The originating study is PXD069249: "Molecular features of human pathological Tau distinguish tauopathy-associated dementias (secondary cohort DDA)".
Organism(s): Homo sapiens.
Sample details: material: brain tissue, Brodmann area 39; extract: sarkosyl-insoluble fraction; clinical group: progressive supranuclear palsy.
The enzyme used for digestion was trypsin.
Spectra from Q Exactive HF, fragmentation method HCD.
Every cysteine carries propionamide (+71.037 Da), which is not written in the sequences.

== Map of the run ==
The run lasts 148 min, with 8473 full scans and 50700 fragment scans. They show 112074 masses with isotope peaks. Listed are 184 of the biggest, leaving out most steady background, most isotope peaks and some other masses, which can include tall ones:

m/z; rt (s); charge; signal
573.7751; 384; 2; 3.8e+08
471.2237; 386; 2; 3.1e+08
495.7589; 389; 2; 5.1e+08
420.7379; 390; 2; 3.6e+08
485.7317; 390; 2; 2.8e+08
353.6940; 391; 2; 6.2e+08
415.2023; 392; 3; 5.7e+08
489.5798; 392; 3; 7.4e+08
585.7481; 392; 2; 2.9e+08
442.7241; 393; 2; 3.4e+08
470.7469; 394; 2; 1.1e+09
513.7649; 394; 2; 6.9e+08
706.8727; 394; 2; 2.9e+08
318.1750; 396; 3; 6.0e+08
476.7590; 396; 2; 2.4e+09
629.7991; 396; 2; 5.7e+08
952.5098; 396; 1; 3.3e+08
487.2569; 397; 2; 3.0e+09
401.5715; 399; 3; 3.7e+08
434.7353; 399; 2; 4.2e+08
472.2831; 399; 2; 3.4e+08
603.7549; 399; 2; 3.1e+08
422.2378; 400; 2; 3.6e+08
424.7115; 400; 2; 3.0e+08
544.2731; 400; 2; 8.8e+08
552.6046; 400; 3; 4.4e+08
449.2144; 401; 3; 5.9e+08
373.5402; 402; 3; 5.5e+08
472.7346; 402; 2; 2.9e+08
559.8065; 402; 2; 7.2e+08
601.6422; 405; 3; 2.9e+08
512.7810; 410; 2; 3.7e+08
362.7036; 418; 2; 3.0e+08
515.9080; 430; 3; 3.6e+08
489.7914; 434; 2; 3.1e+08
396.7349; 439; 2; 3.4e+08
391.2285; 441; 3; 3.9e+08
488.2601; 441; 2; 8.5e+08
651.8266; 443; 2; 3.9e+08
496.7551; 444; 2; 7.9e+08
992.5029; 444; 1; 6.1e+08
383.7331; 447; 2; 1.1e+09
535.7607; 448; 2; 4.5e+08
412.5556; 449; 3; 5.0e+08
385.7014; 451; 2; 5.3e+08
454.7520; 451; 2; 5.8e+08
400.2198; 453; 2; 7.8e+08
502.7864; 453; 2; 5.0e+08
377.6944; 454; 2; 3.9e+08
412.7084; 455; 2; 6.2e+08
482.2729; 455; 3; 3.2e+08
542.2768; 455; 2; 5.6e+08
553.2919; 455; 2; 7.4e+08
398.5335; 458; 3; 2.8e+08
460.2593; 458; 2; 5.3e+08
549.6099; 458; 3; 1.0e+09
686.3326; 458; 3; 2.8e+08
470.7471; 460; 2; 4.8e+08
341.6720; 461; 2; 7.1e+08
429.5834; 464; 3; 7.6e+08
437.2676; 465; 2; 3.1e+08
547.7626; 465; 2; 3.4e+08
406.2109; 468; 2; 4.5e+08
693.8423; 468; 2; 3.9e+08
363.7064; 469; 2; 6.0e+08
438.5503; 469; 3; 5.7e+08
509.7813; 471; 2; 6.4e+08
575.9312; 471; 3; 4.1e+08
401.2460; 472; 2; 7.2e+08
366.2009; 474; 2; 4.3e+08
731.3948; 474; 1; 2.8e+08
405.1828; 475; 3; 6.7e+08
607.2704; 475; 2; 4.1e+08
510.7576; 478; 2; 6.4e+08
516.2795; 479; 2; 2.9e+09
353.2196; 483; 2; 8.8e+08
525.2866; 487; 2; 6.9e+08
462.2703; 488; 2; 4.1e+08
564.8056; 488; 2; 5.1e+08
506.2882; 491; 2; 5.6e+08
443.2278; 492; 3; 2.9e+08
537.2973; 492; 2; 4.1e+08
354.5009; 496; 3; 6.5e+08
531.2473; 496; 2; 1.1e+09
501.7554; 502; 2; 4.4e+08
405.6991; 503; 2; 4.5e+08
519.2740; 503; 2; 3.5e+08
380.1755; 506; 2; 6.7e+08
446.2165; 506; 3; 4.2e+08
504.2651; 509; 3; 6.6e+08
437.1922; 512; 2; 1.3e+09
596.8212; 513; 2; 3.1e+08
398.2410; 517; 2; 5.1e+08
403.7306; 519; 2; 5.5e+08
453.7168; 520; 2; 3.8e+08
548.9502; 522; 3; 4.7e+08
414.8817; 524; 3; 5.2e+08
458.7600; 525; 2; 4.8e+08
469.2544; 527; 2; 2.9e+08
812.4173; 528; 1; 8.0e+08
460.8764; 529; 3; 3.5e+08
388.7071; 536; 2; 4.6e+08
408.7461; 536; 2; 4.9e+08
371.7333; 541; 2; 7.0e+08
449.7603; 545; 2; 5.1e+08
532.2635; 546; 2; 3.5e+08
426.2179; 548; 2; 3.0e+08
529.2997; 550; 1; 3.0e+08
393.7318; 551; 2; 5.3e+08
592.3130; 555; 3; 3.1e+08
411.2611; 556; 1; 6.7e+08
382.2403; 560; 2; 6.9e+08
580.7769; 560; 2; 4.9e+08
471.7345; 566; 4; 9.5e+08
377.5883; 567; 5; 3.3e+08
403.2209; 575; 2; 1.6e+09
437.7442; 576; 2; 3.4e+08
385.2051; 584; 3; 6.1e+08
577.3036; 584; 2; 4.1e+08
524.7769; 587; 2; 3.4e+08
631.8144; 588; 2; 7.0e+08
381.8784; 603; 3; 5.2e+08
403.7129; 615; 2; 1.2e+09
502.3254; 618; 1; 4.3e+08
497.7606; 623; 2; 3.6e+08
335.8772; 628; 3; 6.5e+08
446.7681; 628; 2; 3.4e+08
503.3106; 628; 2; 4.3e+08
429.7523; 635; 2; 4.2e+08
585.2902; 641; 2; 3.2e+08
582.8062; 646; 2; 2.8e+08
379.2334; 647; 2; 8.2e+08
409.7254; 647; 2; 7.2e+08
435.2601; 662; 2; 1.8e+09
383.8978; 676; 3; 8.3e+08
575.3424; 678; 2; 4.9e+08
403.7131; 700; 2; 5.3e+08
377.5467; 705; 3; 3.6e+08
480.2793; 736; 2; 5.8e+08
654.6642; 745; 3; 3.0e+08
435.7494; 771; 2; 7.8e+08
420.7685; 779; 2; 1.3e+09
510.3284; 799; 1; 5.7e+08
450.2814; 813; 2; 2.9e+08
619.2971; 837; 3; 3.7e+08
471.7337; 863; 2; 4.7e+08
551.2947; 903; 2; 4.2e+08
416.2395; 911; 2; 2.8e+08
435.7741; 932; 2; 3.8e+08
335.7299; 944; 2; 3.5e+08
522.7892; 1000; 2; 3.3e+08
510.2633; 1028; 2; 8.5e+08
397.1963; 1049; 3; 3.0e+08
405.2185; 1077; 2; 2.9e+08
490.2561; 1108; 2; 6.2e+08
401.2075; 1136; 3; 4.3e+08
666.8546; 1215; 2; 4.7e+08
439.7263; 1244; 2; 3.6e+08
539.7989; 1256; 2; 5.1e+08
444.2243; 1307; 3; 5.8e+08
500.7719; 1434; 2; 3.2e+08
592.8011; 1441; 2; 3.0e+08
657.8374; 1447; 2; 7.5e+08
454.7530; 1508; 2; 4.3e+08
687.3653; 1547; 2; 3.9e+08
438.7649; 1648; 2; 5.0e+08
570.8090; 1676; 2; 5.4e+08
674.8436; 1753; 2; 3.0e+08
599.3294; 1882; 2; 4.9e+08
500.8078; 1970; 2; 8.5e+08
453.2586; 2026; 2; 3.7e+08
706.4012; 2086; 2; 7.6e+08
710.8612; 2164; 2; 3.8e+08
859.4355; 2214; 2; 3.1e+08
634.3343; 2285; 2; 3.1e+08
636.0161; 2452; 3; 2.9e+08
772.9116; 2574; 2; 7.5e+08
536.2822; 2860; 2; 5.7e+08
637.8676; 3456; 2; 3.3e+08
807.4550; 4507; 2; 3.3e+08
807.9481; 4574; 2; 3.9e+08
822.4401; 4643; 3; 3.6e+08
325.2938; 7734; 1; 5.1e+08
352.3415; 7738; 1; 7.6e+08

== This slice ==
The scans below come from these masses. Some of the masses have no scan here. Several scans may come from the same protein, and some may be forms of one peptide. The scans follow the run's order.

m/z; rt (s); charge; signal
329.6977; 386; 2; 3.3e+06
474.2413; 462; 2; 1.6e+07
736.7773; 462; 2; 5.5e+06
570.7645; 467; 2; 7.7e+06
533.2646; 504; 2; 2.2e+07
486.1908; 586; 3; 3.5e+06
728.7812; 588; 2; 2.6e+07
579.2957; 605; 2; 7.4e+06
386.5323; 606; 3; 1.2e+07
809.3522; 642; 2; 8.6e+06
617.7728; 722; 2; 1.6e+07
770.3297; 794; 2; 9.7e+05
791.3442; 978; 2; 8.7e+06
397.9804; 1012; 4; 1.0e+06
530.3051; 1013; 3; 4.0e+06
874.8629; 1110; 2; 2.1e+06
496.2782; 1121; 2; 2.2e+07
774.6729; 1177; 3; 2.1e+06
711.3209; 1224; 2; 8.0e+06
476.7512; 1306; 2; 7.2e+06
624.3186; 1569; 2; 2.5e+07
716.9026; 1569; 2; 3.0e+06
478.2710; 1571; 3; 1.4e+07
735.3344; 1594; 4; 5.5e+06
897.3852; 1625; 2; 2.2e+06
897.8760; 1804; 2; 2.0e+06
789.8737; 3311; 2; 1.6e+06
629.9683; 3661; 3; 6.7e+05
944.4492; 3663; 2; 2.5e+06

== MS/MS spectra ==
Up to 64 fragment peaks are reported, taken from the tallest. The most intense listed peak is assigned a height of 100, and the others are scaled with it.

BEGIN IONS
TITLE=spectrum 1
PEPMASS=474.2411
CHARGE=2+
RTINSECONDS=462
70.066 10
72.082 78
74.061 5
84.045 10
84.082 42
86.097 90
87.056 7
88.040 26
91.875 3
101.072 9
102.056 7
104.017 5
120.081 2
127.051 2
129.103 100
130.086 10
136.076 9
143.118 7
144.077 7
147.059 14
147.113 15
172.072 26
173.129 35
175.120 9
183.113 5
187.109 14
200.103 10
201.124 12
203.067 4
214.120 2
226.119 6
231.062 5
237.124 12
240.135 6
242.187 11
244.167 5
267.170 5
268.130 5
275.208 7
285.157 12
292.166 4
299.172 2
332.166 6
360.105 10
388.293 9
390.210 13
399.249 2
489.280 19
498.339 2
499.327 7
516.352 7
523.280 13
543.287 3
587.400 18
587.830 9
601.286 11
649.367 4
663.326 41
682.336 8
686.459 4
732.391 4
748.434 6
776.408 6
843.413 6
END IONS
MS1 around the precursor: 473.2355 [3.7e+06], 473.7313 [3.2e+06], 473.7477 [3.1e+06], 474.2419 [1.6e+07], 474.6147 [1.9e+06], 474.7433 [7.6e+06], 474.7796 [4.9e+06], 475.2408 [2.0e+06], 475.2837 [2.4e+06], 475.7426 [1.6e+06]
What each peak is: 72.082 -> V immonium; 74.061 -> T immonium; 86.097 -> L/I immonium; 87.056 -> a1; 144.077 -> a2; 172.072 -> b2; 175.120 -> y1; 268.130 -> b3-NH3; 285.157 -> b3; 332.166 -> y5^2; 390.210 -> y3; 489.280 -> y4; 663.326 -> y5; 776.408 -> y6
Potential peptides: {"NGLCVNTR": "almost certain"}
Protein: Fibrillin-1 (FBN1, P35555)

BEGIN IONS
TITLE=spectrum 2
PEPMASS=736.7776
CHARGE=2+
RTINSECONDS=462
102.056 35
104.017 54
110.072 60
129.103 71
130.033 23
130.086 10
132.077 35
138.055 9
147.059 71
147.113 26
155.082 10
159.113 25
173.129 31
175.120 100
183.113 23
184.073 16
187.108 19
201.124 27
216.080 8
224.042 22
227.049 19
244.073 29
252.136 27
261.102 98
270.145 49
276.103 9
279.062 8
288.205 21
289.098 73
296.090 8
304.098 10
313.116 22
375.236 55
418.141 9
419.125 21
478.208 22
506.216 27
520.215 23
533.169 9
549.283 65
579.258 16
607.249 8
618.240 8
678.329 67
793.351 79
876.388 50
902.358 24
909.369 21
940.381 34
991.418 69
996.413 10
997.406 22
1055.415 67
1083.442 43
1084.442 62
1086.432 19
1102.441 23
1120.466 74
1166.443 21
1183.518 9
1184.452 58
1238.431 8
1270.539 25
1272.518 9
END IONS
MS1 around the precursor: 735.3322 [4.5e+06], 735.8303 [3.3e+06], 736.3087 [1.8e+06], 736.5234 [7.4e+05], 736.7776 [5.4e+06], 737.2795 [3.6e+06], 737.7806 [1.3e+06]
What each peak is: 102.056 -> E immonium; 175.120 -> y1; 261.102 -> a2; 288.205 -> y2; 289.098 -> b2; 375.236 -> y3; 418.141 -> b3; 419.125 -> int CED; 533.169 -> b4; 549.283 -> y4; 678.329 -> y5; 793.351 -> y6; 876.388 -> y7-CH4SO; 940.381 -> y7; 991.418 -> y8-CH4SO; 1055.415 -> y8; 1120.466 -> y9-CH4SO; 1166.443 -> y9-H2O; 1184.452 -> y9
Potential peptides: {"NCEDM[Oxidation]DECSIR": "almost certain"}
Protein: Fibrillin-1 (FBN1, P35555)

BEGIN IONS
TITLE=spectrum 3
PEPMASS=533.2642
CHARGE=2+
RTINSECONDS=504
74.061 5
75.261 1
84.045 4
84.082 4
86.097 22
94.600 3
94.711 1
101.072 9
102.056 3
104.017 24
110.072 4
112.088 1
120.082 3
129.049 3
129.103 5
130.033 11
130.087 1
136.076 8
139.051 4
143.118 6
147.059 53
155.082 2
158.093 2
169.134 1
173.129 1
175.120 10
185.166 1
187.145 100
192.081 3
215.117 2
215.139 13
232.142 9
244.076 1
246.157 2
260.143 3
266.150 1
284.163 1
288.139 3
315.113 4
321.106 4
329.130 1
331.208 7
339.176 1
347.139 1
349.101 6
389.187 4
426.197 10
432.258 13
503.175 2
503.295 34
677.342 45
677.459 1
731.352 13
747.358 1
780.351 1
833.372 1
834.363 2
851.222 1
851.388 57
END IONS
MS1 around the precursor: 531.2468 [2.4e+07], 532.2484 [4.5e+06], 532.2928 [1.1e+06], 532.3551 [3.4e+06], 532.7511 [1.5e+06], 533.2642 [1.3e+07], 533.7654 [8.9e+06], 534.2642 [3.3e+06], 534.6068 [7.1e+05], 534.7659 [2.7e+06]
What each peak is: 74.061 -> a1; 86.097 -> L/I immonium; 112.088 -> R-NH3 immonium; 158.093 -> y1-NH3; 175.120 -> y1; 187.145 -> a2; 215.117 -> y2-NH3; 215.139 -> b2; 232.142 -> y2; 260.143 -> int LC-CO; 288.139 -> int LC; 321.106 -> int CC-CO; 329.130 -> int CAT-H2O; 331.208 -> y3; 339.176 -> y6^2; 347.139 -> int CAT; 349.101 -> int CC; 389.187 -> b3; 426.197 -> y7^2; 432.258 -> y4; 503.295 -> y5; 677.342 -> y6; 833.372 -> y7-H2O; 834.363 -> y7-NH3; 851.388 -> y7
Potential peptides: {"TLCCATVGR": "almost certain"}
Protein: Fibrillin-1 (FBN1, P35555)

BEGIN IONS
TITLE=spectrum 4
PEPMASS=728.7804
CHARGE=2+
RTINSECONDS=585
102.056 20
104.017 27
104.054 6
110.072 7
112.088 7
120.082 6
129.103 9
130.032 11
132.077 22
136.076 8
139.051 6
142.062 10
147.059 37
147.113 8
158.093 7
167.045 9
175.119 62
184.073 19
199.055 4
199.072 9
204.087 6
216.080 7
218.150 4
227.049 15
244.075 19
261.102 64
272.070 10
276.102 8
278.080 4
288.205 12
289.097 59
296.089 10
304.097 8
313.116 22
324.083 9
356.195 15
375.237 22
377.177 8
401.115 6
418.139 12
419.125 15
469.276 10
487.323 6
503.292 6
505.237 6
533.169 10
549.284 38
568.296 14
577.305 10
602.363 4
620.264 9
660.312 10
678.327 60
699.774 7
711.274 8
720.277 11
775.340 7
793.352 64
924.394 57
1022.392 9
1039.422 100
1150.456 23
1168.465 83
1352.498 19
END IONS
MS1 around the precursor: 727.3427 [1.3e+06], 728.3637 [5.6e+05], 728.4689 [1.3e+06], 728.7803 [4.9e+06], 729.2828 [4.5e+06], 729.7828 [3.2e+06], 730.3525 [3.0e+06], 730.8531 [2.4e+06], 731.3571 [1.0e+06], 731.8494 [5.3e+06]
Compared with scan 2, the neutral mass is about 15.99 Da lighter. The peaks in common include that scan's b3, b4, y1, y2, y3, y4, y5 and y6. Moved by the same mass: scan 2's y7 to 924.394, y8 to 1039.422, y9 to 1168.465.
What each peak is: 102.056 -> E immonium; 104.054 -> M immonium; 112.088 -> R-NH3 immonium; 158.093 -> y1-NH3; 175.119 -> y1; 261.102 -> a2; 272.070 -> b2-NH3; 276.102 -> int CE-CO; 288.205 -> y2; 289.097 -> b2; 304.097 -> int CE; 375.237 -> y3; 401.115 -> b3-NH3; 418.139 -> b3; 419.125 -> int CED; 533.169 -> b4; 549.284 -> y4; 660.312 -> y5-H2O; 678.327 -> y5; 775.340 -> y6-H2O; 793.352 -> y6; 924.394 -> y7; 1022.392 -> y8-NH3; 1039.422 -> y8; 1150.456 -> y9-H2O; 1168.465 -> y9
Potential peptides: {"NCEDMDECSIR": "almost certain"}
Protein: Fibrillin-1 (FBN1, P35555)

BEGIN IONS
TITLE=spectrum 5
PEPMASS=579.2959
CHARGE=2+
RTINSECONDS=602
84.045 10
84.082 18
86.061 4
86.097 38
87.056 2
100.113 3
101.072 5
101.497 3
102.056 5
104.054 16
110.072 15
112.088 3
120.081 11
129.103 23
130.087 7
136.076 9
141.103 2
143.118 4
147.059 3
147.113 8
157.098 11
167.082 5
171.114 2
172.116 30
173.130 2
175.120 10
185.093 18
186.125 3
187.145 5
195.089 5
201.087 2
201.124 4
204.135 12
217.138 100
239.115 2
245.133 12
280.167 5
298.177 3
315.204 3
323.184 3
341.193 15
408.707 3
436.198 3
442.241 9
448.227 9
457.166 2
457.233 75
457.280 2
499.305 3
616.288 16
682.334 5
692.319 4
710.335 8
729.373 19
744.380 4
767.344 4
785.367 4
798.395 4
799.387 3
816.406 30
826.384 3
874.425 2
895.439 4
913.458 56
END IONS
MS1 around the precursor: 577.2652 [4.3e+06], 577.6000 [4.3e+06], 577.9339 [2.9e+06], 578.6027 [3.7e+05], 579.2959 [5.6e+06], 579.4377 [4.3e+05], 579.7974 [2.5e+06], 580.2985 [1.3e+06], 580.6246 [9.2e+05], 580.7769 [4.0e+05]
What each peak is: 84.082 -> K-NH3 immonium; 86.097 -> L/I immonium; 104.054 -> M immonium; 110.072 -> H immonium; 129.103 -> y1-H2O; 130.087 -> y1-NH3; 147.113 -> y1; 157.098 -> int PS-CO; 167.082 -> int PS-H2O; 173.130 -> int SL-CO; 185.093 -> int PS; 186.125 -> y2-H2O; 195.089 -> int HG; 201.124 -> int SL; 204.135 -> y2; 217.138 -> a2; 239.115 -> int TH; 245.133 -> b2; 280.167 -> int IPS-H2O; 298.177 -> int IPS; 323.184 -> y3-H2O; 341.193 -> y3; 408.707 -> y7^2; 442.241 -> y4; 448.227 -> y8-H2O^2; 457.233 -> y8^2; 616.288 -> y5; 710.335 -> int PSLCTH; 729.373 -> y6; 798.395 -> y7-H2O; 799.387 -> b7-H2O; 816.406 -> y7; 913.458 -> y8
Potential peptides: {"MIPSLCTHGK": "almost certain"}
Protein: Fibrillin-1 (FBN1, P35555)

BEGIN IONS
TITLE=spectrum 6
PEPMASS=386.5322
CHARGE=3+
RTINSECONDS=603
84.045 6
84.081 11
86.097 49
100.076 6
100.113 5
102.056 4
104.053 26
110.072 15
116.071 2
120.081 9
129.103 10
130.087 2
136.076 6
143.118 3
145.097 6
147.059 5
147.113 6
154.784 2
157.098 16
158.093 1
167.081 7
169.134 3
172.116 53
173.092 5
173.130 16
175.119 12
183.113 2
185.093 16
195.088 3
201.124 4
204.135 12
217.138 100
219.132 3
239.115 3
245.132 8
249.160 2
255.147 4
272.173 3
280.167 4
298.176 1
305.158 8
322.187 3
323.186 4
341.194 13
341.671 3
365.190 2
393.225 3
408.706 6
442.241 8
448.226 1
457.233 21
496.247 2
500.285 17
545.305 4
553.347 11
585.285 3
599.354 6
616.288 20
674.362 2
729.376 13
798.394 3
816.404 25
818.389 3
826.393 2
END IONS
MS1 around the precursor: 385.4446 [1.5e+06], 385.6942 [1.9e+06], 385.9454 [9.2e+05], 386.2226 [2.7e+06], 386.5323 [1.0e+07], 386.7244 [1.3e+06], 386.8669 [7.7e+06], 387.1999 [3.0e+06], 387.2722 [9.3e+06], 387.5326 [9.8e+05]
The same neutral mass as scan 5, at another charge and at about the same time. The peaks in common include scan 5's y2, y3, y4, y5, y6, y7, y7^2 and y8^2.
What each peak is: 84.081 -> K-NH3 immonium; 86.097 -> L/I immonium; 104.053 -> M immonium; 110.072 -> H immonium; 129.103 -> y1-H2O; 130.087 -> y1-NH3; 147.113 -> y1; 157.098 -> int PS-CO; 167.081 -> int PS-H2O; 173.130 -> int SL-CO; 183.113 -> int SL-H2O; 185.093 -> int PS; 195.088 -> int HG; 201.124 -> int SL; 204.135 -> y2; 217.138 -> a2; 239.115 -> int TH; 245.132 -> b2; 280.167 -> int IPS-H2O; 298.176 -> int IPS; 305.158 -> y8^3; 323.186 -> y3-H2O; 341.194 -> y3; 365.190 -> y6^2; 408.706 -> y7^2; 442.241 -> y4; 448.226 -> y8-H2O^2; 457.233 -> y8^2; 616.288 -> y5; 729.376 -> y6; 798.394 -> y7-H2O; 816.404 -> y7
Potential peptides: {"MIPSLCTHGK": "almost certain"}
Protein: Fibrillin-1 (FBN1, P35555)

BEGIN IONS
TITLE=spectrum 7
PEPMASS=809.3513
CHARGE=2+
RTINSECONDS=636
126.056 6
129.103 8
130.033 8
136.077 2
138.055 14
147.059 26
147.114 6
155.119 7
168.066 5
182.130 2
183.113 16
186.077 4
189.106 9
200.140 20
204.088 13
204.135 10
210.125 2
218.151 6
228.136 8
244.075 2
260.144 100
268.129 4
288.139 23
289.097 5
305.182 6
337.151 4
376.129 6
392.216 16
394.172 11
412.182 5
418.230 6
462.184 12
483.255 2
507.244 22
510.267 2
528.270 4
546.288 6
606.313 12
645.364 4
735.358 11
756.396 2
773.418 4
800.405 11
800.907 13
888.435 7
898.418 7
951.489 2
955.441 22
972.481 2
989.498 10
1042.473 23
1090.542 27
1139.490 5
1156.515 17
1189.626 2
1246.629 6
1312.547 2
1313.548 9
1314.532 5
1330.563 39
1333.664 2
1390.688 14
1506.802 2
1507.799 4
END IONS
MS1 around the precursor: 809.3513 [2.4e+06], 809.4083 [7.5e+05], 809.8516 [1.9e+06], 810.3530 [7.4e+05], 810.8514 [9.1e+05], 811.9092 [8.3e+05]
What each peak is: 129.103 -> y1-H2O; 136.077 -> Y immonium; 147.059 -> a1; 147.114 -> y1; 204.135 -> y2; 260.144 -> a2; 288.139 -> b2; 289.097 -> int CN; 305.182 -> y3; 376.129 -> int CNS; 392.216 -> y4; 462.184 -> b3; 507.244 -> y5; 606.313 -> y6; 735.358 -> y7; 898.418 -> y8; 955.441 -> y9; 1042.473 -> y10; 1139.490 -> y11-NH3; 1156.515 -> y11; 1312.547 -> y12-H2O; 1313.548 -> y12-NH3; 1330.563 -> y12
Potential peptides: {"CICNSGYEVDSTGK": "almost certain"}
Protein: Fibrillin-1 (FBN1, P35555)
Apparently also in the isolation window: QVGSGVTTDQVQAEAK, 2+, precursor 809.41. Ions: 218.151 -> y2; 228.136 -> b2; 418.230 -> y4; 546.288 -> y5; 773.418 -> y7; 989.498 -> y9; 1090.542 -> y10; 1246.629 -> y12; 1333.664 -> y13; 1390.688 -> y14

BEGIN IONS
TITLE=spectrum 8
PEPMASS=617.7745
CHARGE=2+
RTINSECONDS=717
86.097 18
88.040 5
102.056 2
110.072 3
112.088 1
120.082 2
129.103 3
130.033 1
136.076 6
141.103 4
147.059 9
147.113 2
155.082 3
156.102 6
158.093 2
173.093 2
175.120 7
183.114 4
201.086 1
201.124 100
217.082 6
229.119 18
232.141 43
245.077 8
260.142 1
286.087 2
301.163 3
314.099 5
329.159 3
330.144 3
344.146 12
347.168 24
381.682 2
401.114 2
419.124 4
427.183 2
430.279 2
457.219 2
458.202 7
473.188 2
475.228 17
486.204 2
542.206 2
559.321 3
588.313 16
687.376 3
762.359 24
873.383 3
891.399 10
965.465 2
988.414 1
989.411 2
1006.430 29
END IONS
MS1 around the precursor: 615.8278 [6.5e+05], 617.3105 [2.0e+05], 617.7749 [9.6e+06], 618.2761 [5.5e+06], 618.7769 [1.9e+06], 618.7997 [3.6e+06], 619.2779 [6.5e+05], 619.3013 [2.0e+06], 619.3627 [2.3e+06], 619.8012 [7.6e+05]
What each peak is: 86.097 -> L/I immonium; 88.040 -> a1; 102.056 -> E immonium; 112.088 -> R-NH3 immonium; 158.093 -> y1-NH3; 175.120 -> y1; 201.124 -> a2; 217.082 -> int DE-CO; 229.119 -> b2; 232.141 -> y2; 245.077 -> int DE; 329.159 -> y3-H2O; 330.144 -> y3-NH3; 344.146 -> b3; 347.168 -> y3; 381.682 -> y6^2; 401.114 -> int DEC-H2O; 419.124 -> int DEC; 457.219 -> y4-H2O; 458.202 -> y4-NH3; 473.188 -> b4; 475.228 -> y4; 588.313 -> y5; 762.359 -> y6; 873.383 -> y7-H2O; 891.399 -> y7; 988.414 -> y8-H2O; 989.411 -> y8-NH3; 1006.430 -> y8
Potential peptides: {"DIDECLQN[Deamidated]GR": "almost certain"}
Protein: Fibrillin-1 (FBN1, P35555)

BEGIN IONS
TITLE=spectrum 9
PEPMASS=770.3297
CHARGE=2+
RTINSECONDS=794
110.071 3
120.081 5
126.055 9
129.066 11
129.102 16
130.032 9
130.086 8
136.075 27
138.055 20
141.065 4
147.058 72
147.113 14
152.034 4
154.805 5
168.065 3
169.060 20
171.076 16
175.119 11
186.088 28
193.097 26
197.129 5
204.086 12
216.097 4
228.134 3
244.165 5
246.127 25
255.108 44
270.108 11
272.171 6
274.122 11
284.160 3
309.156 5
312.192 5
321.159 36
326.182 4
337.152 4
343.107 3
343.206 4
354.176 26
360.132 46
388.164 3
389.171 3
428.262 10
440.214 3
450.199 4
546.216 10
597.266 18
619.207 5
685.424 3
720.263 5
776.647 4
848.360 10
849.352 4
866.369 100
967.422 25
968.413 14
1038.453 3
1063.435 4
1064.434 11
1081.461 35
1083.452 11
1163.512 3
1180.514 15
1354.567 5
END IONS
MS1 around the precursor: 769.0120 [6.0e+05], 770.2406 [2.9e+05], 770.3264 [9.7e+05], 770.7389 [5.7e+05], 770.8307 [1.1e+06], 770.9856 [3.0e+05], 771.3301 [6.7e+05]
What each peak is: 120.081 -> F immonium; 129.102 -> y1-H2O; 130.086 -> y1-NH3; 147.113 -> y1; 169.060 -> b2-NH3; 186.088 -> b2; 216.097 -> int NT; 246.127 -> int CV-CO; 270.108 -> int PGD; 274.122 -> int CV; 321.159 -> y2; 343.107 -> b3-NH3; 360.132 -> b3; 388.164 -> int CVN; 450.199 -> y3; 546.216 -> int PGDFE; 597.266 -> y4; 720.263 -> int PGDFEC; 848.360 -> y7-H2O; 849.352 -> y7-NH3; 866.369 -> y7; 967.422 -> y8; 1063.435 -> y9-H2O; 1064.434 -> y9-NH3; 1081.461 -> y9; 1163.512 -> y10-NH3; 1180.514 -> y10; 1354.567 -> y11
Potential peptides: {"GQCVNTPGDFECK": "almost certain"}
Protein: Fibrillin-1 (FBN1, P35555)

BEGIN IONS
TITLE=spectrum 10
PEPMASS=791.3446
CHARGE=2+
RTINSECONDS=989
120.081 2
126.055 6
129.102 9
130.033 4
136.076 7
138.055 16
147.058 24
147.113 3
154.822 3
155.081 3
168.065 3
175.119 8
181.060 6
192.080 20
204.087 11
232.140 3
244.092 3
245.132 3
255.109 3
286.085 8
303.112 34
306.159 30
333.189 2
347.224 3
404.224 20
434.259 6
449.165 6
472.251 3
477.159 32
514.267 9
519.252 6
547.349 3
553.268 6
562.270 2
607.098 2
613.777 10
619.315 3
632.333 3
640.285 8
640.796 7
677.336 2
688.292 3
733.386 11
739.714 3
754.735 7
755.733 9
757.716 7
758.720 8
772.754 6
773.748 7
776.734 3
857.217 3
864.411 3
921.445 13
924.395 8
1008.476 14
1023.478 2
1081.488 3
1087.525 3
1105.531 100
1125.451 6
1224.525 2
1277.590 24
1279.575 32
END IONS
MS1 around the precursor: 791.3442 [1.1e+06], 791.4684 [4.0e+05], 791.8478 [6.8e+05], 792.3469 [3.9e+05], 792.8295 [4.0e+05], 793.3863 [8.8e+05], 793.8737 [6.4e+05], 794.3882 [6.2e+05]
What each peak is: 147.058 -> a1; 175.119 -> y1; 232.140 -> y2; 286.085 -> b2-NH3; 303.112 -> b2; 333.189 -> y3; 404.224 -> y4; 449.165 -> a3; 477.159 -> b3; 519.252 -> y5; 553.268 -> y11^2; 632.333 -> y6; 640.285 -> y12^2; 733.386 -> y7; 921.445 -> y9; 1008.476 -> y10; 1087.525 -> y11-H2O; 1105.531 -> y11; 1279.575 -> y12
Potential peptides: {"CQCPSGMTLDATGR": "almost certain"}
Protein: Fibrillin-1 (FBN1, P35555)

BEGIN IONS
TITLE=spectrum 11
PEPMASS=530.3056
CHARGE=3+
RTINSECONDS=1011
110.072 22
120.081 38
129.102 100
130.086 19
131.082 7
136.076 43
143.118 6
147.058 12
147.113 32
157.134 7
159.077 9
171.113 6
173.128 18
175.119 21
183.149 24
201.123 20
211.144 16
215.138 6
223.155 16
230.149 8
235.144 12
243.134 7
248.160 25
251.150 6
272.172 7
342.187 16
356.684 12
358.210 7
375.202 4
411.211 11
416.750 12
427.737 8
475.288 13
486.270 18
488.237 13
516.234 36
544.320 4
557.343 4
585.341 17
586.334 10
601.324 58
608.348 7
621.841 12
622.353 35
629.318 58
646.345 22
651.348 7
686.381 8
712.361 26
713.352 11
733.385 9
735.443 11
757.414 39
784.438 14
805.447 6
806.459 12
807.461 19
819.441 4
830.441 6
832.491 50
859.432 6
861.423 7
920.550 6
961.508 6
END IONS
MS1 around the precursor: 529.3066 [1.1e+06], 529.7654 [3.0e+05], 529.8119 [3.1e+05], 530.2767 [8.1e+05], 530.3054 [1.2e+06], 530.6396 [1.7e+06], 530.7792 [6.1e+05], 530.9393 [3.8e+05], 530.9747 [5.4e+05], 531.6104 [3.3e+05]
What each peak is: 120.081 -> F immonium; 129.102 -> y1-H2O; 130.086 -> y1-NH3; 147.113 -> y1; 201.123 -> y4-NH3^2; 230.149 -> y2-H2O; 248.160 -> y2; 342.187 -> b3; 358.210 -> int PLF; 375.202 -> int FGAV; 416.750 -> y8^2; 427.737 -> b7^2; 475.288 -> y5; 486.270 -> int PLFGA; 488.237 -> a4; 516.234 -> b4; 585.341 -> int PLFGAV; 601.324 -> a5; 621.841 -> b11^2; 622.353 -> y6; 629.318 -> b5; 735.443 -> y7; 757.414 -> b6; 832.491 -> y8
Potential peptides: {"RGQCIKPLFGAVTK": "almost certain"}
Protein: Fibrillin-1 (FBN1, P35555)

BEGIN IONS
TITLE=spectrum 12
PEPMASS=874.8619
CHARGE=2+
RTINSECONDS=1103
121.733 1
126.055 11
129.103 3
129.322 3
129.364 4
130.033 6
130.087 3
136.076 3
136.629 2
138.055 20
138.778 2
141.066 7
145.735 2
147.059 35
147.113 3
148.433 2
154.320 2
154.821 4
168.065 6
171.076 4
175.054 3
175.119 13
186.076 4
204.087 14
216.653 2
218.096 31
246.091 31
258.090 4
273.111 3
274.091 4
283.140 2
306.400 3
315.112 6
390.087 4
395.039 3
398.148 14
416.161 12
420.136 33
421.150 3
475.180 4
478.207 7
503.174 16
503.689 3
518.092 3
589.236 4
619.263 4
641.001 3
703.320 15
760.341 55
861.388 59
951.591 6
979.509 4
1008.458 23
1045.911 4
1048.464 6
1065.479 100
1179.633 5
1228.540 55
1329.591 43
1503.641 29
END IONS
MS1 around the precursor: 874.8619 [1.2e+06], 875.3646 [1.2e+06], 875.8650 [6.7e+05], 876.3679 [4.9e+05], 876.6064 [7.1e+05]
What each peak is: 136.076 -> Y immonium; 147.059 -> a1; 175.119 -> y1; 218.096 -> a2; 246.091 -> b2; 283.140 -> int GPQ; 420.136 -> b3; 478.207 -> y3; 503.174 -> b4-H2O; 589.236 -> y4-NH3; 703.320 -> y5; 760.341 -> y6; 861.388 -> y7; 1008.458 -> y8; 1065.479 -> y9; 1228.540 -> y10; 1329.591 -> y11; 1503.641 -> y12
Potential peptides: {"CACTYGFTGPQCER": "almost certain"}
Protein: Fibrillin-1 (FBN1, P35555)

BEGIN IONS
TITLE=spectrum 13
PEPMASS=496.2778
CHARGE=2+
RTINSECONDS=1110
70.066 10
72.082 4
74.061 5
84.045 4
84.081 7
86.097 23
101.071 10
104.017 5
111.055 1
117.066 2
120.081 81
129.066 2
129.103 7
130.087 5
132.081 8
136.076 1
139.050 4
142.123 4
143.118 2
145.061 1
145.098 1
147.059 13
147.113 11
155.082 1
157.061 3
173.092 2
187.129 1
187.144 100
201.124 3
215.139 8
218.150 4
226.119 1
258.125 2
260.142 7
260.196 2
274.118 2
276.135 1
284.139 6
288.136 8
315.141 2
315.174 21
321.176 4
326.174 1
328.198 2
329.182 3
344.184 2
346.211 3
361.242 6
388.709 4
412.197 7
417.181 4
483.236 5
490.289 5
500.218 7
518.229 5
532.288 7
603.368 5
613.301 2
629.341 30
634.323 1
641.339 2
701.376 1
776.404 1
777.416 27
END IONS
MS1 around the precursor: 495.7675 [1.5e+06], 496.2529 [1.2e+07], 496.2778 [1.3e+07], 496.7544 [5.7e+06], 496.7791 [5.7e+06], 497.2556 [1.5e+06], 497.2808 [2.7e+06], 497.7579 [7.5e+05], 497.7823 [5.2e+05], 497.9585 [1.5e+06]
What each peak is: 74.061 -> a1; 84.045 -> E-H2O immonium; 84.081 -> K-NH3 immonium; 86.097 -> L/I immonium; 129.103 -> y1-H2O; 130.087 -> y1-NH3; 147.113 -> y1; 187.144 -> a2; 215.139 -> b2; 260.196 -> y2; 344.184 -> int IET; 361.242 -> y3; 417.181 -> int CIE; 490.289 -> y4; 518.229 -> int CIET; 603.368 -> y5; 613.301 -> b5-H2O; 777.416 -> y6
Potential peptides: {"TICIETIK": "almost certain"}
Protein: Fibrillin-1 (FBN1, P35555)

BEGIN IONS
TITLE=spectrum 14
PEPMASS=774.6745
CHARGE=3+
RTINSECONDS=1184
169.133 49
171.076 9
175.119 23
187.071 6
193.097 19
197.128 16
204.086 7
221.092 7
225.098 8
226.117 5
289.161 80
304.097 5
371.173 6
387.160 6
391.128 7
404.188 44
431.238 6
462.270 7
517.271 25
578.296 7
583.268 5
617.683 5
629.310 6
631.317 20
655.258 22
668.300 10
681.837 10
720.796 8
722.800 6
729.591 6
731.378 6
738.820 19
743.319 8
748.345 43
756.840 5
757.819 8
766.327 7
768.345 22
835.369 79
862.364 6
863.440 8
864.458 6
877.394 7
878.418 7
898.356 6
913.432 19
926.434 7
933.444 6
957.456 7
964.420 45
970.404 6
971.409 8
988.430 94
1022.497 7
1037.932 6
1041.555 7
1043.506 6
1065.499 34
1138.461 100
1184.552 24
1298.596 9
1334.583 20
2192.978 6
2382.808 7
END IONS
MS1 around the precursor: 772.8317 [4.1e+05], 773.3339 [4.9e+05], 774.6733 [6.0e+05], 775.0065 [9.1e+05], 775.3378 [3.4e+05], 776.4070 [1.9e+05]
What each peak is: 169.133 -> int PV-CO; 175.119 -> y1; 193.097 -> a2; 197.128 -> int PV; 221.092 -> b2; 226.117 -> int QP; 289.161 -> y3; 304.097 -> int CE; 371.173 -> int PVC; 387.160 -> y4-NH3; 391.128 -> int CES; 404.188 -> y4; 517.271 -> y5; 629.310 -> b6; 748.345 -> y7; 835.369 -> y8; 964.420 -> y9; 971.409 -> b9-NH3; 988.430 -> b9; 1138.461 -> y10; 1184.552 -> b11; 1334.583 -> y12
Potential peptides: {"GYIGTHCGQPVCESGCLN[Deamidated]GGR": "almost certain"}
Protein: Fibrillin-1 (FBN1, P35555)

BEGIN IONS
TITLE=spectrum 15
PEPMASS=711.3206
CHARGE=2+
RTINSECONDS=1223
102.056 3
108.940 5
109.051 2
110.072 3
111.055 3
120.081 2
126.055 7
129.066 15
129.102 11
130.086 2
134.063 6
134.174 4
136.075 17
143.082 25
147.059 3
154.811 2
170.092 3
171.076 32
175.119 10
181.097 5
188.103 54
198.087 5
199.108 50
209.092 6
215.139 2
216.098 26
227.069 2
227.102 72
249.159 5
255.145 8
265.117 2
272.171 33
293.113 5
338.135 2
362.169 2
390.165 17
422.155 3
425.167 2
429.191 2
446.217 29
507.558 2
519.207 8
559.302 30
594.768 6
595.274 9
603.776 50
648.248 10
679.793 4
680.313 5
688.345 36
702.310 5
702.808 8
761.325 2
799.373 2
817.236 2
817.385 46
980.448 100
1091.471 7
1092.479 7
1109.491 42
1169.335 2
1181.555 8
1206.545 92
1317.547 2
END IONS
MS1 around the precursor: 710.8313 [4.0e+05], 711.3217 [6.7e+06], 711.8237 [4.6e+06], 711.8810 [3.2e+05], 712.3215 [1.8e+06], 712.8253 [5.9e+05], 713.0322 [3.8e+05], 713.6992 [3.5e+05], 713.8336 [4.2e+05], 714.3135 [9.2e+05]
What each peak is: 102.056 -> E immonium; 136.075 -> Y immonium; 175.119 -> y1; 181.097 -> int TP-H2O; 188.103 -> a2; 198.087 -> b2-H2O; 199.108 -> int TP; 209.092 -> int PE-H2O; 216.098 -> b2; 227.102 -> int PE; 255.145 -> y2-NH3; 265.117 -> int EY-CO; 272.171 -> y2; 293.113 -> int EY; 390.165 -> int PEY; 422.155 -> int EYE; 425.167 -> b4-NH3; 429.191 -> y3-NH3; 446.217 -> y3; 519.207 -> int PEYE; 559.302 -> y4; 594.768 -> y9-H2O^2; 595.274 -> y9-H2O^2 M+1; 603.776 -> y9^2; 648.248 -> int PEYEE; 688.345 -> y5; 702.310 -> precursor-H2O^2; 702.808 -> precursor-NH3^2; 799.373 -> y6-H2O; 817.385 -> y6; 980.448 -> y7; 1109.491 -> y8; 1206.545 -> y9
Potential peptides: {"NTPEYEELCPR": "almost certain"}
Protein: Fibrillin-1 (FBN1, P35555)

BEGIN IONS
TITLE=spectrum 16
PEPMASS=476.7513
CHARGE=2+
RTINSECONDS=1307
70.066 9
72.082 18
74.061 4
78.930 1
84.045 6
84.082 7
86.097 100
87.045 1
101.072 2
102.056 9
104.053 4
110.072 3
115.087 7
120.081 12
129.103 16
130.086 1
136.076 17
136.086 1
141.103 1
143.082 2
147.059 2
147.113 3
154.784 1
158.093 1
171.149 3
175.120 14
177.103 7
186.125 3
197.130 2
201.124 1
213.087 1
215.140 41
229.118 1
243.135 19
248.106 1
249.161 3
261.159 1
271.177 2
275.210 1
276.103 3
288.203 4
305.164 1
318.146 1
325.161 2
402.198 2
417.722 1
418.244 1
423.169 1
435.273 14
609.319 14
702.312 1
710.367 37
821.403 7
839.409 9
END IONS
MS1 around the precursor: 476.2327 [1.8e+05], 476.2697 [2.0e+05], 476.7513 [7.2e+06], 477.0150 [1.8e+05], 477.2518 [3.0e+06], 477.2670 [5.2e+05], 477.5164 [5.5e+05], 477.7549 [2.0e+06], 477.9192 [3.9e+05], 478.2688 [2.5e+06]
What each peak is: 74.061 -> T immonium; 84.045 -> E-H2O immonium; 86.097 -> L/I immonium; 102.056 -> E immonium; 120.081 -> F immonium; 158.093 -> y1-NH3; 175.120 -> y1; 215.140 -> a2; 243.135 -> b2; 248.106 -> int TC-CO; 261.159 -> int FL; 271.177 -> y2-NH3; 276.103 -> int TC; 288.203 -> y2; 305.164 -> y4^2; 418.244 -> y3-NH3; 423.169 -> int TCF; 435.273 -> y3; 609.319 -> y4; 710.367 -> y5; 821.403 -> y6-H2O; 839.409 -> y6
Potential peptides: {"LETCFLR": "almost certain"}
Protein: Fibrillin-1 (FBN1, P35555)

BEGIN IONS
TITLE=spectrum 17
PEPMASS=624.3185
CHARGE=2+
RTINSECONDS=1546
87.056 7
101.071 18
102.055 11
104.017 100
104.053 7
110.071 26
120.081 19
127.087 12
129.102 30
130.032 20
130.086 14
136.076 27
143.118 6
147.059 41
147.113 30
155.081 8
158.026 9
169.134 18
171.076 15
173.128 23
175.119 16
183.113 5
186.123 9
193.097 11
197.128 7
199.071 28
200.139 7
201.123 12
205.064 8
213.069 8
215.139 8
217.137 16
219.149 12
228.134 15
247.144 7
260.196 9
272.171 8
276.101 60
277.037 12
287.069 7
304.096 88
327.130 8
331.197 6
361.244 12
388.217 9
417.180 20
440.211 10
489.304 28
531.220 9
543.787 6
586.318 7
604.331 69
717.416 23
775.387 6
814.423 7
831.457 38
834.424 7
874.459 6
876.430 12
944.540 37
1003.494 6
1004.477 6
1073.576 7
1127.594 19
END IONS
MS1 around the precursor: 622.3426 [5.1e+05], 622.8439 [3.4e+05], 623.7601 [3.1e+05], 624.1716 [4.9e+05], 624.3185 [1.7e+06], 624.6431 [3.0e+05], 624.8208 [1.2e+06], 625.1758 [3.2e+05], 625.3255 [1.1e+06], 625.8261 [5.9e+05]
What each peak is: 87.056 -> N immonium; 102.055 -> E immonium; 129.102 -> y1-H2O; 130.086 -> y1-NH3; 147.059 -> a1; 147.113 -> y1; 197.128 -> int TL-H2O; 200.139 -> int IN-CO; 215.139 -> int TL; 228.134 -> int IN; 260.196 -> y2; 276.101 -> a2; 304.096 -> b2; 361.244 -> y3; 417.180 -> b3; 489.304 -> y5; 531.220 -> b4; 586.318 -> y6-H2O; 604.331 -> y6; 717.416 -> y7; 814.423 -> y8-NH3; 831.457 -> y8; 944.540 -> y9; 1073.576 -> y10
Potential peptides: {"CEININ[Deamidated]GATLK": "almost certain"}
Protein: Fibrillin-1 (FBN1, P35555)

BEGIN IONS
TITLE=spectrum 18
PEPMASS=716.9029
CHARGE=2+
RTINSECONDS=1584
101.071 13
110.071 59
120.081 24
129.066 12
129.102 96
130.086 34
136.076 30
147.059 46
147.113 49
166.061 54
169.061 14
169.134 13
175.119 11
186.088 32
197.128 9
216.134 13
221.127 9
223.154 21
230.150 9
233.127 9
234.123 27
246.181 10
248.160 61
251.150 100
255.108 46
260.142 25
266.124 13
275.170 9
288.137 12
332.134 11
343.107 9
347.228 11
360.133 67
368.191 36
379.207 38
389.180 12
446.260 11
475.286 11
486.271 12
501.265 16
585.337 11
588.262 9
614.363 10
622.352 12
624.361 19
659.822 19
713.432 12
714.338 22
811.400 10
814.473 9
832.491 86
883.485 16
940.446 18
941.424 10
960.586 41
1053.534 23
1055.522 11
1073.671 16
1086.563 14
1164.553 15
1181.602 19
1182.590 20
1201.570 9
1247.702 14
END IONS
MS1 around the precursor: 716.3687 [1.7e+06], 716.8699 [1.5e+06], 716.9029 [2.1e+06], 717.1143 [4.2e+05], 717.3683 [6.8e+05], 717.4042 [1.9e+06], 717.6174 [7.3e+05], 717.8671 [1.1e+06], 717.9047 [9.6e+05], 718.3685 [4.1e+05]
Compared with scan 11, the neutral mass is about 156.10 Da lighter. Recurring here: scan 11's y1, y2, y5, y6 and y8. Moved by the same mass: that scan's b3 to 186.088 (b2 here), b4 to 360.133 (b3 here).
What each peak is: 101.071 -> Q immonium; 120.081 -> F immonium; 129.102 -> y1-H2O; 130.086 -> y1-NH3; 147.113 -> y1; 169.061 -> b2-NH3; 186.088 -> b2; 230.150 -> y2-H2O; 248.160 -> y2; 332.134 -> a3; 343.107 -> b3-NH3; 347.228 -> y3; 360.133 -> b3; 475.286 -> y5; 486.271 -> int PLFGA; 585.337 -> int PLFGAV; 622.352 -> y6; 624.361 -> y11^2; 814.473 -> y8-H2O; 832.491 -> y8; 960.586 -> y9; 1073.671 -> y10
Potential peptides: {"GQCIKPLFGAVTK": "almost certain"}
Protein: Fibrillin-1 (FBN1, P35555)
Apparently also in the isolation window: IHQIEYAMEAVK, 2+, precursor 716.37. Ions: 246.181 -> y2; 251.150 -> b2; 379.207 -> b3; 446.260 -> y4; 811.400 -> y7; 940.446 -> y8

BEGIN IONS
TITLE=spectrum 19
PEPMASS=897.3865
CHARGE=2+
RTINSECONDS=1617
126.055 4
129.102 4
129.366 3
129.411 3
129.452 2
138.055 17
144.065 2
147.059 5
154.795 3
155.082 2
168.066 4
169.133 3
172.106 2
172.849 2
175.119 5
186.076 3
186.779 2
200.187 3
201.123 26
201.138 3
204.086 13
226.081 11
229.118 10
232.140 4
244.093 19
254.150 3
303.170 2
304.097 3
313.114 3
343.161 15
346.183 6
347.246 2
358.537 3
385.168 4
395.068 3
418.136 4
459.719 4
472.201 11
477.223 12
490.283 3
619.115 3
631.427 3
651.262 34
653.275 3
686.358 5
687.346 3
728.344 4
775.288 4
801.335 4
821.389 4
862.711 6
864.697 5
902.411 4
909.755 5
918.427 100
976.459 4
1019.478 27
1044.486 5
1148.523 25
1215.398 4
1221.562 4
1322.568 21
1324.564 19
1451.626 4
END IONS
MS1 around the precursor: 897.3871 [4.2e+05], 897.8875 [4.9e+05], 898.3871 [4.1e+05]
What each peak is: 155.082 -> int PG; 175.119 -> y1; 201.123 -> a2; 226.081 -> int NE-H2O; 229.118 -> b2; 232.140 -> y2; 244.093 -> int NE; 304.097 -> int EC; 343.161 -> b3; 346.183 -> y3; 418.136 -> int NEC; 459.719 -> y8^2; 472.201 -> b4; 477.223 -> y4; 651.262 -> y5; 653.275 -> y11-NH3^2; 775.288 -> b6; 821.389 -> y7; 918.427 -> y8; 1019.478 -> y9; 1148.523 -> y10; 1322.568 -> y11; 1451.626 -> y12
Potential peptides: {"DINECETPGICMNGR": "almost certain"}
Protein: Fibrillin-1 (FBN1, P35555)

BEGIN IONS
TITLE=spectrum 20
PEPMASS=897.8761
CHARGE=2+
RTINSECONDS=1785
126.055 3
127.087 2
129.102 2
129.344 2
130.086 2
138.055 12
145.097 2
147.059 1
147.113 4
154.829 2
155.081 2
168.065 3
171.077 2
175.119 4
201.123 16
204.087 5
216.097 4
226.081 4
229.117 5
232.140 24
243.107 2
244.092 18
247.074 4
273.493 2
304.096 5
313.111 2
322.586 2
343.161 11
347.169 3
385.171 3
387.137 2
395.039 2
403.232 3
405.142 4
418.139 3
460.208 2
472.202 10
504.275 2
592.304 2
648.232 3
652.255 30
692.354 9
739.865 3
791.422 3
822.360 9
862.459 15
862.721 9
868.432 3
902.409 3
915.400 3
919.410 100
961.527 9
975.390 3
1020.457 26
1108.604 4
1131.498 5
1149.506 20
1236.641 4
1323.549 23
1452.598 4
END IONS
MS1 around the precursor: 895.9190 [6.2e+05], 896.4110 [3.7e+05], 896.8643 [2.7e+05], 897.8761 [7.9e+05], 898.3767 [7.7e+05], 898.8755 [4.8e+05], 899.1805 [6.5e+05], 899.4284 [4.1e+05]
Compared with scan 19, the neutral mass is about 0.98 Da heavier. Shared peaks include scan 19's b2, b3, b4, y1 and y2. Shifted by that mass, divided by the ion's charge: that scan's y3 to 347.169, y5 to 652.255, y7 to 822.360, y8 to 919.410, y8^2 to 460.208.
What each peak is: 127.087 -> int PG-CO; 155.081 -> int PG; 175.119 -> y1; 201.123 -> a2; 216.097 -> int NE-CO; 226.081 -> int NE-H2O; 229.117 -> b2; 232.140 -> y2; 244.092 -> int NE; 247.074 -> int MN[Deamidated]; 304.096 -> int EC; 343.161 -> b3; 347.169 -> y3; 385.171 -> int ETPG; 405.142 -> int CET; 418.139 -> int NEC; 460.208 -> y8^2; 472.202 -> b4; 652.255 -> y5; 822.360 -> y7; 919.410 -> y8; 1020.457 -> y9; 1131.498 -> y10-H2O; 1149.506 -> y10; 1323.549 -> y11; 1452.598 -> y12
Potential peptides: {"DINECETPGICMN[Deamidated]GR": "almost certain"}
Protein: Fibrillin-1 (FBN1, P35555)

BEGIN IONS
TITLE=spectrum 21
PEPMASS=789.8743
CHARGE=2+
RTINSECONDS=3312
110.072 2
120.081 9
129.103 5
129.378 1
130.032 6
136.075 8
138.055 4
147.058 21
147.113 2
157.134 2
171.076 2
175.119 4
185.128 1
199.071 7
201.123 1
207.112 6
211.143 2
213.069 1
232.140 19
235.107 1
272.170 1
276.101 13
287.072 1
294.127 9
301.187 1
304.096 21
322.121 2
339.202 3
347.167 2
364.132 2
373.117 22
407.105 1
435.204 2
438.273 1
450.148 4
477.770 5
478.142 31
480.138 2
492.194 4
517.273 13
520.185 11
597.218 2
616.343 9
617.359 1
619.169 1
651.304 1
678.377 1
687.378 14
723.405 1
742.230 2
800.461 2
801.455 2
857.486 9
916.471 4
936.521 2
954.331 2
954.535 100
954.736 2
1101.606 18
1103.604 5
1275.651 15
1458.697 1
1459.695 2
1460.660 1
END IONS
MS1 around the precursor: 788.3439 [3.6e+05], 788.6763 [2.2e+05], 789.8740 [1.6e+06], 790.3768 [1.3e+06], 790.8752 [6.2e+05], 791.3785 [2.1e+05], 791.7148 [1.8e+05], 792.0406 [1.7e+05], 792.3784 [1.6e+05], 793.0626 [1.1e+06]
What each peak is: 120.081 -> F immonium; 147.058 -> a1; 157.134 -> int LA-CO; 175.119 -> y1; 185.128 -> int LA; 232.140 -> y2; 276.101 -> a2; 294.127 -> int CF-CO; 304.096 -> b2; 322.121 -> int CF; 339.202 -> int PGLA; 347.167 -> y3; 438.273 -> int PGLAV; 450.148 -> a3; 477.770 -> y10^2; 478.142 -> b3; 517.273 -> y5; 616.343 -> y6; 687.378 -> y7; 800.461 -> y8; 857.486 -> y9; 936.521 -> y10-H2O; 954.535 -> y10; 1101.606 -> y11; 1275.651 -> y12
Potential peptides: {"CECFPGLAVGLDGR": "almost certain"}
Protein: Fibrillin-1 (FBN1, P35555)

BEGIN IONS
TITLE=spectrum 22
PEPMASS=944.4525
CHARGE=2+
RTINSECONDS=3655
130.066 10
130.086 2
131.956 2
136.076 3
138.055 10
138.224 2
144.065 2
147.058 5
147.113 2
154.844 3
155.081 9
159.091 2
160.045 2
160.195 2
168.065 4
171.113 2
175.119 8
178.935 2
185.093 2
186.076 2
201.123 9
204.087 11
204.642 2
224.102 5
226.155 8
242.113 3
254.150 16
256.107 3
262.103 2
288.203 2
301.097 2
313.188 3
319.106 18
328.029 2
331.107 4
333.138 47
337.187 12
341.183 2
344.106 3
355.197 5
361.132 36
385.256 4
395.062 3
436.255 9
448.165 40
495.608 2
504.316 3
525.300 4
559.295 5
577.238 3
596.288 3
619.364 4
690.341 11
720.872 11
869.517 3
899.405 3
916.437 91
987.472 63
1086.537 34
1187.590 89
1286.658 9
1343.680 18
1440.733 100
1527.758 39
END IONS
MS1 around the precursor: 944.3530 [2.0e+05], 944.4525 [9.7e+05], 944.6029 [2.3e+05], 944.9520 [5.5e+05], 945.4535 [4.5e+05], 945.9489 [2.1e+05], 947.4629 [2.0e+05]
What each peak is: 147.058 -> a1; 155.081 -> int PG; 159.091 -> W immonium; 171.113 -> int VA; 175.119 -> y1; 185.093 -> int SP; 201.123 -> int VT; 224.102 -> int SPG-H2O; 242.113 -> int SPG; 254.150 -> int PGV; 288.203 -> y2; 333.138 -> a2; 341.183 -> int SPGV; 355.197 -> int PGVT; 361.132 -> b2; 385.256 -> y3; 448.165 -> b3; 525.300 -> int PGVTVA; 690.341 -> y5; 720.872 -> y13^2; 899.405 -> y7-NH3; 916.437 -> y7; 987.472 -> y8; 1086.537 -> y9; 1187.590 -> y10; 1286.658 -> y11; 1343.680 -> y12; 1440.733 -> y13; 1527.758 -> y14
Potential peptides: {"CWSPGVTVAPEMCPIR": "almost certain"}
Protein: Fibrillin-1 (FBN1, P35555)

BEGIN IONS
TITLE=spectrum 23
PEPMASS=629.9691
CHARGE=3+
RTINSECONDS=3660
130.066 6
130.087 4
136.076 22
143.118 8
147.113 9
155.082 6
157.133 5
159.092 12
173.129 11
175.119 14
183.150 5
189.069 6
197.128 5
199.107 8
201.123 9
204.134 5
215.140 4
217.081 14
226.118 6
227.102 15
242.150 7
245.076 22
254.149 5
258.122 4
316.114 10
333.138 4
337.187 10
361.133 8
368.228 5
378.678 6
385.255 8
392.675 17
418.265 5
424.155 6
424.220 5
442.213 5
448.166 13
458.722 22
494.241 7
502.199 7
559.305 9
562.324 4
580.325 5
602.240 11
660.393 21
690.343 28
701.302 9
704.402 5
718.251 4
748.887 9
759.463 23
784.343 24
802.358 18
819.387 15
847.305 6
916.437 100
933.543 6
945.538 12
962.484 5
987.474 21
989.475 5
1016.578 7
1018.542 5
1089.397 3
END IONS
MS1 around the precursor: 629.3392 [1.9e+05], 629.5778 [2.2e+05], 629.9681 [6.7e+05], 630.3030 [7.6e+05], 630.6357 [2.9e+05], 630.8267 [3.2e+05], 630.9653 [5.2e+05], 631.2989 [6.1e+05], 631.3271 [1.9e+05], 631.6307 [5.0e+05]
The same neutral mass as scan 22, at another charge and at about the same time. Recurring here: that scan's b2, b3, y1, y3, y5, y7 and y8.
What each peak is: 155.082 -> int PG; 159.092 -> W immonium; 173.129 -> int VT-CO; 175.119 -> y1; 199.107 -> int PE-CO; 201.123 -> int VT; 227.102 -> int PE; 254.149 -> int PGV; 333.138 -> a2; 361.133 -> b2; 368.228 -> y3-NH3; 385.255 -> y3; 448.166 -> b3; 458.722 -> y7^2; 494.241 -> y8^2; 559.305 -> y4; 602.240 -> b5; 690.343 -> y5; 701.302 -> b6; 784.343 -> b7-H2O; 802.358 -> b7; 819.387 -> y6; 916.437 -> y7; 987.474 -> y8
Potential peptides: {"CWSPGVTVAPEMCPIR": "almost certain"}
Protein: Fibrillin-1 (FBN1, P35555)

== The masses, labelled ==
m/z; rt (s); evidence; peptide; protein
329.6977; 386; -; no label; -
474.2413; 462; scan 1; NGLCVNTR; FBN1
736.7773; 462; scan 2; NCEDM[Oxidation]DECSIR; FBN1
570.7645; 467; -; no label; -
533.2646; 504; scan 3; TLCCATVGR; FBN1
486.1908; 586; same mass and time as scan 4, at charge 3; NCEDMDECSIR; FBN1
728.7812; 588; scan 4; NCEDMDECSIR; FBN1
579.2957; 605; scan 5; MIPSLCTHGK; FBN1
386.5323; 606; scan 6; MIPSLCTHGK; FBN1
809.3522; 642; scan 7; CICNSGYEVDSTGK; FBN1
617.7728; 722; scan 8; DIDECLQN[Deamidated]GR; FBN1
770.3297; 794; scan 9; GQCVNTPGDFECK; FBN1
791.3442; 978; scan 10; CQCPSGMTLDATGR; FBN1
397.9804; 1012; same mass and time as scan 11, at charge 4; RGQCIKPLFGAVTK; FBN1
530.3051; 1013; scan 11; RGQCIKPLFGAVTK; FBN1
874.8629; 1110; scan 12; CACTYGFTGPQCER; FBN1
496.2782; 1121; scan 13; TICIETIK; FBN1
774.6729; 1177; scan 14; GYIGTHCGQPVCESGCLN[Deamidated]GGR; FBN1
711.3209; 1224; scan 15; NTPEYEELCPR; FBN1
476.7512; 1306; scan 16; LETCFLR; FBN1
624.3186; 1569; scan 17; CEININ[Deamidated]GATLK; FBN1
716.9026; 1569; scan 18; GQCIKPLFGAVTK; FBN1
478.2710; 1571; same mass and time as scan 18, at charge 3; GQCIKPLFGAVTK; FBN1
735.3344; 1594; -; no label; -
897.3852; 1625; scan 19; DINECETPGICMNGR; FBN1
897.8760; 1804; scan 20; DINECETPGICMN[Deamidated]GR; FBN1
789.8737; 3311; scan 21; CECFPGLAVGLDGR; FBN1
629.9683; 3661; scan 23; CWSPGVTVAPEMCPIR; FBN1
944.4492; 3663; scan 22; CWSPGVTVAPEMCPIR; FBN1

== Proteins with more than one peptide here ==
- Scans 1, 2, 3, 4, 5, 6, 7, 8, 9, 10, 11, 12, 13, 14, 15, 16, 17, 18, 19, 20, 21, 22 and 23: 19 peptides of Fibrillin-1 (FBN1, P35555). These scans cover residues 139-159, 166-179, 207-215, 365-380, 530-539, 569-579, 613-627, 637-650, 667-680, 748-761, 843-850, 862-872, 923-930, 935-948, 955-961, 1000-1010, 1034-1043 and 1084-1096 of its 2871 residues.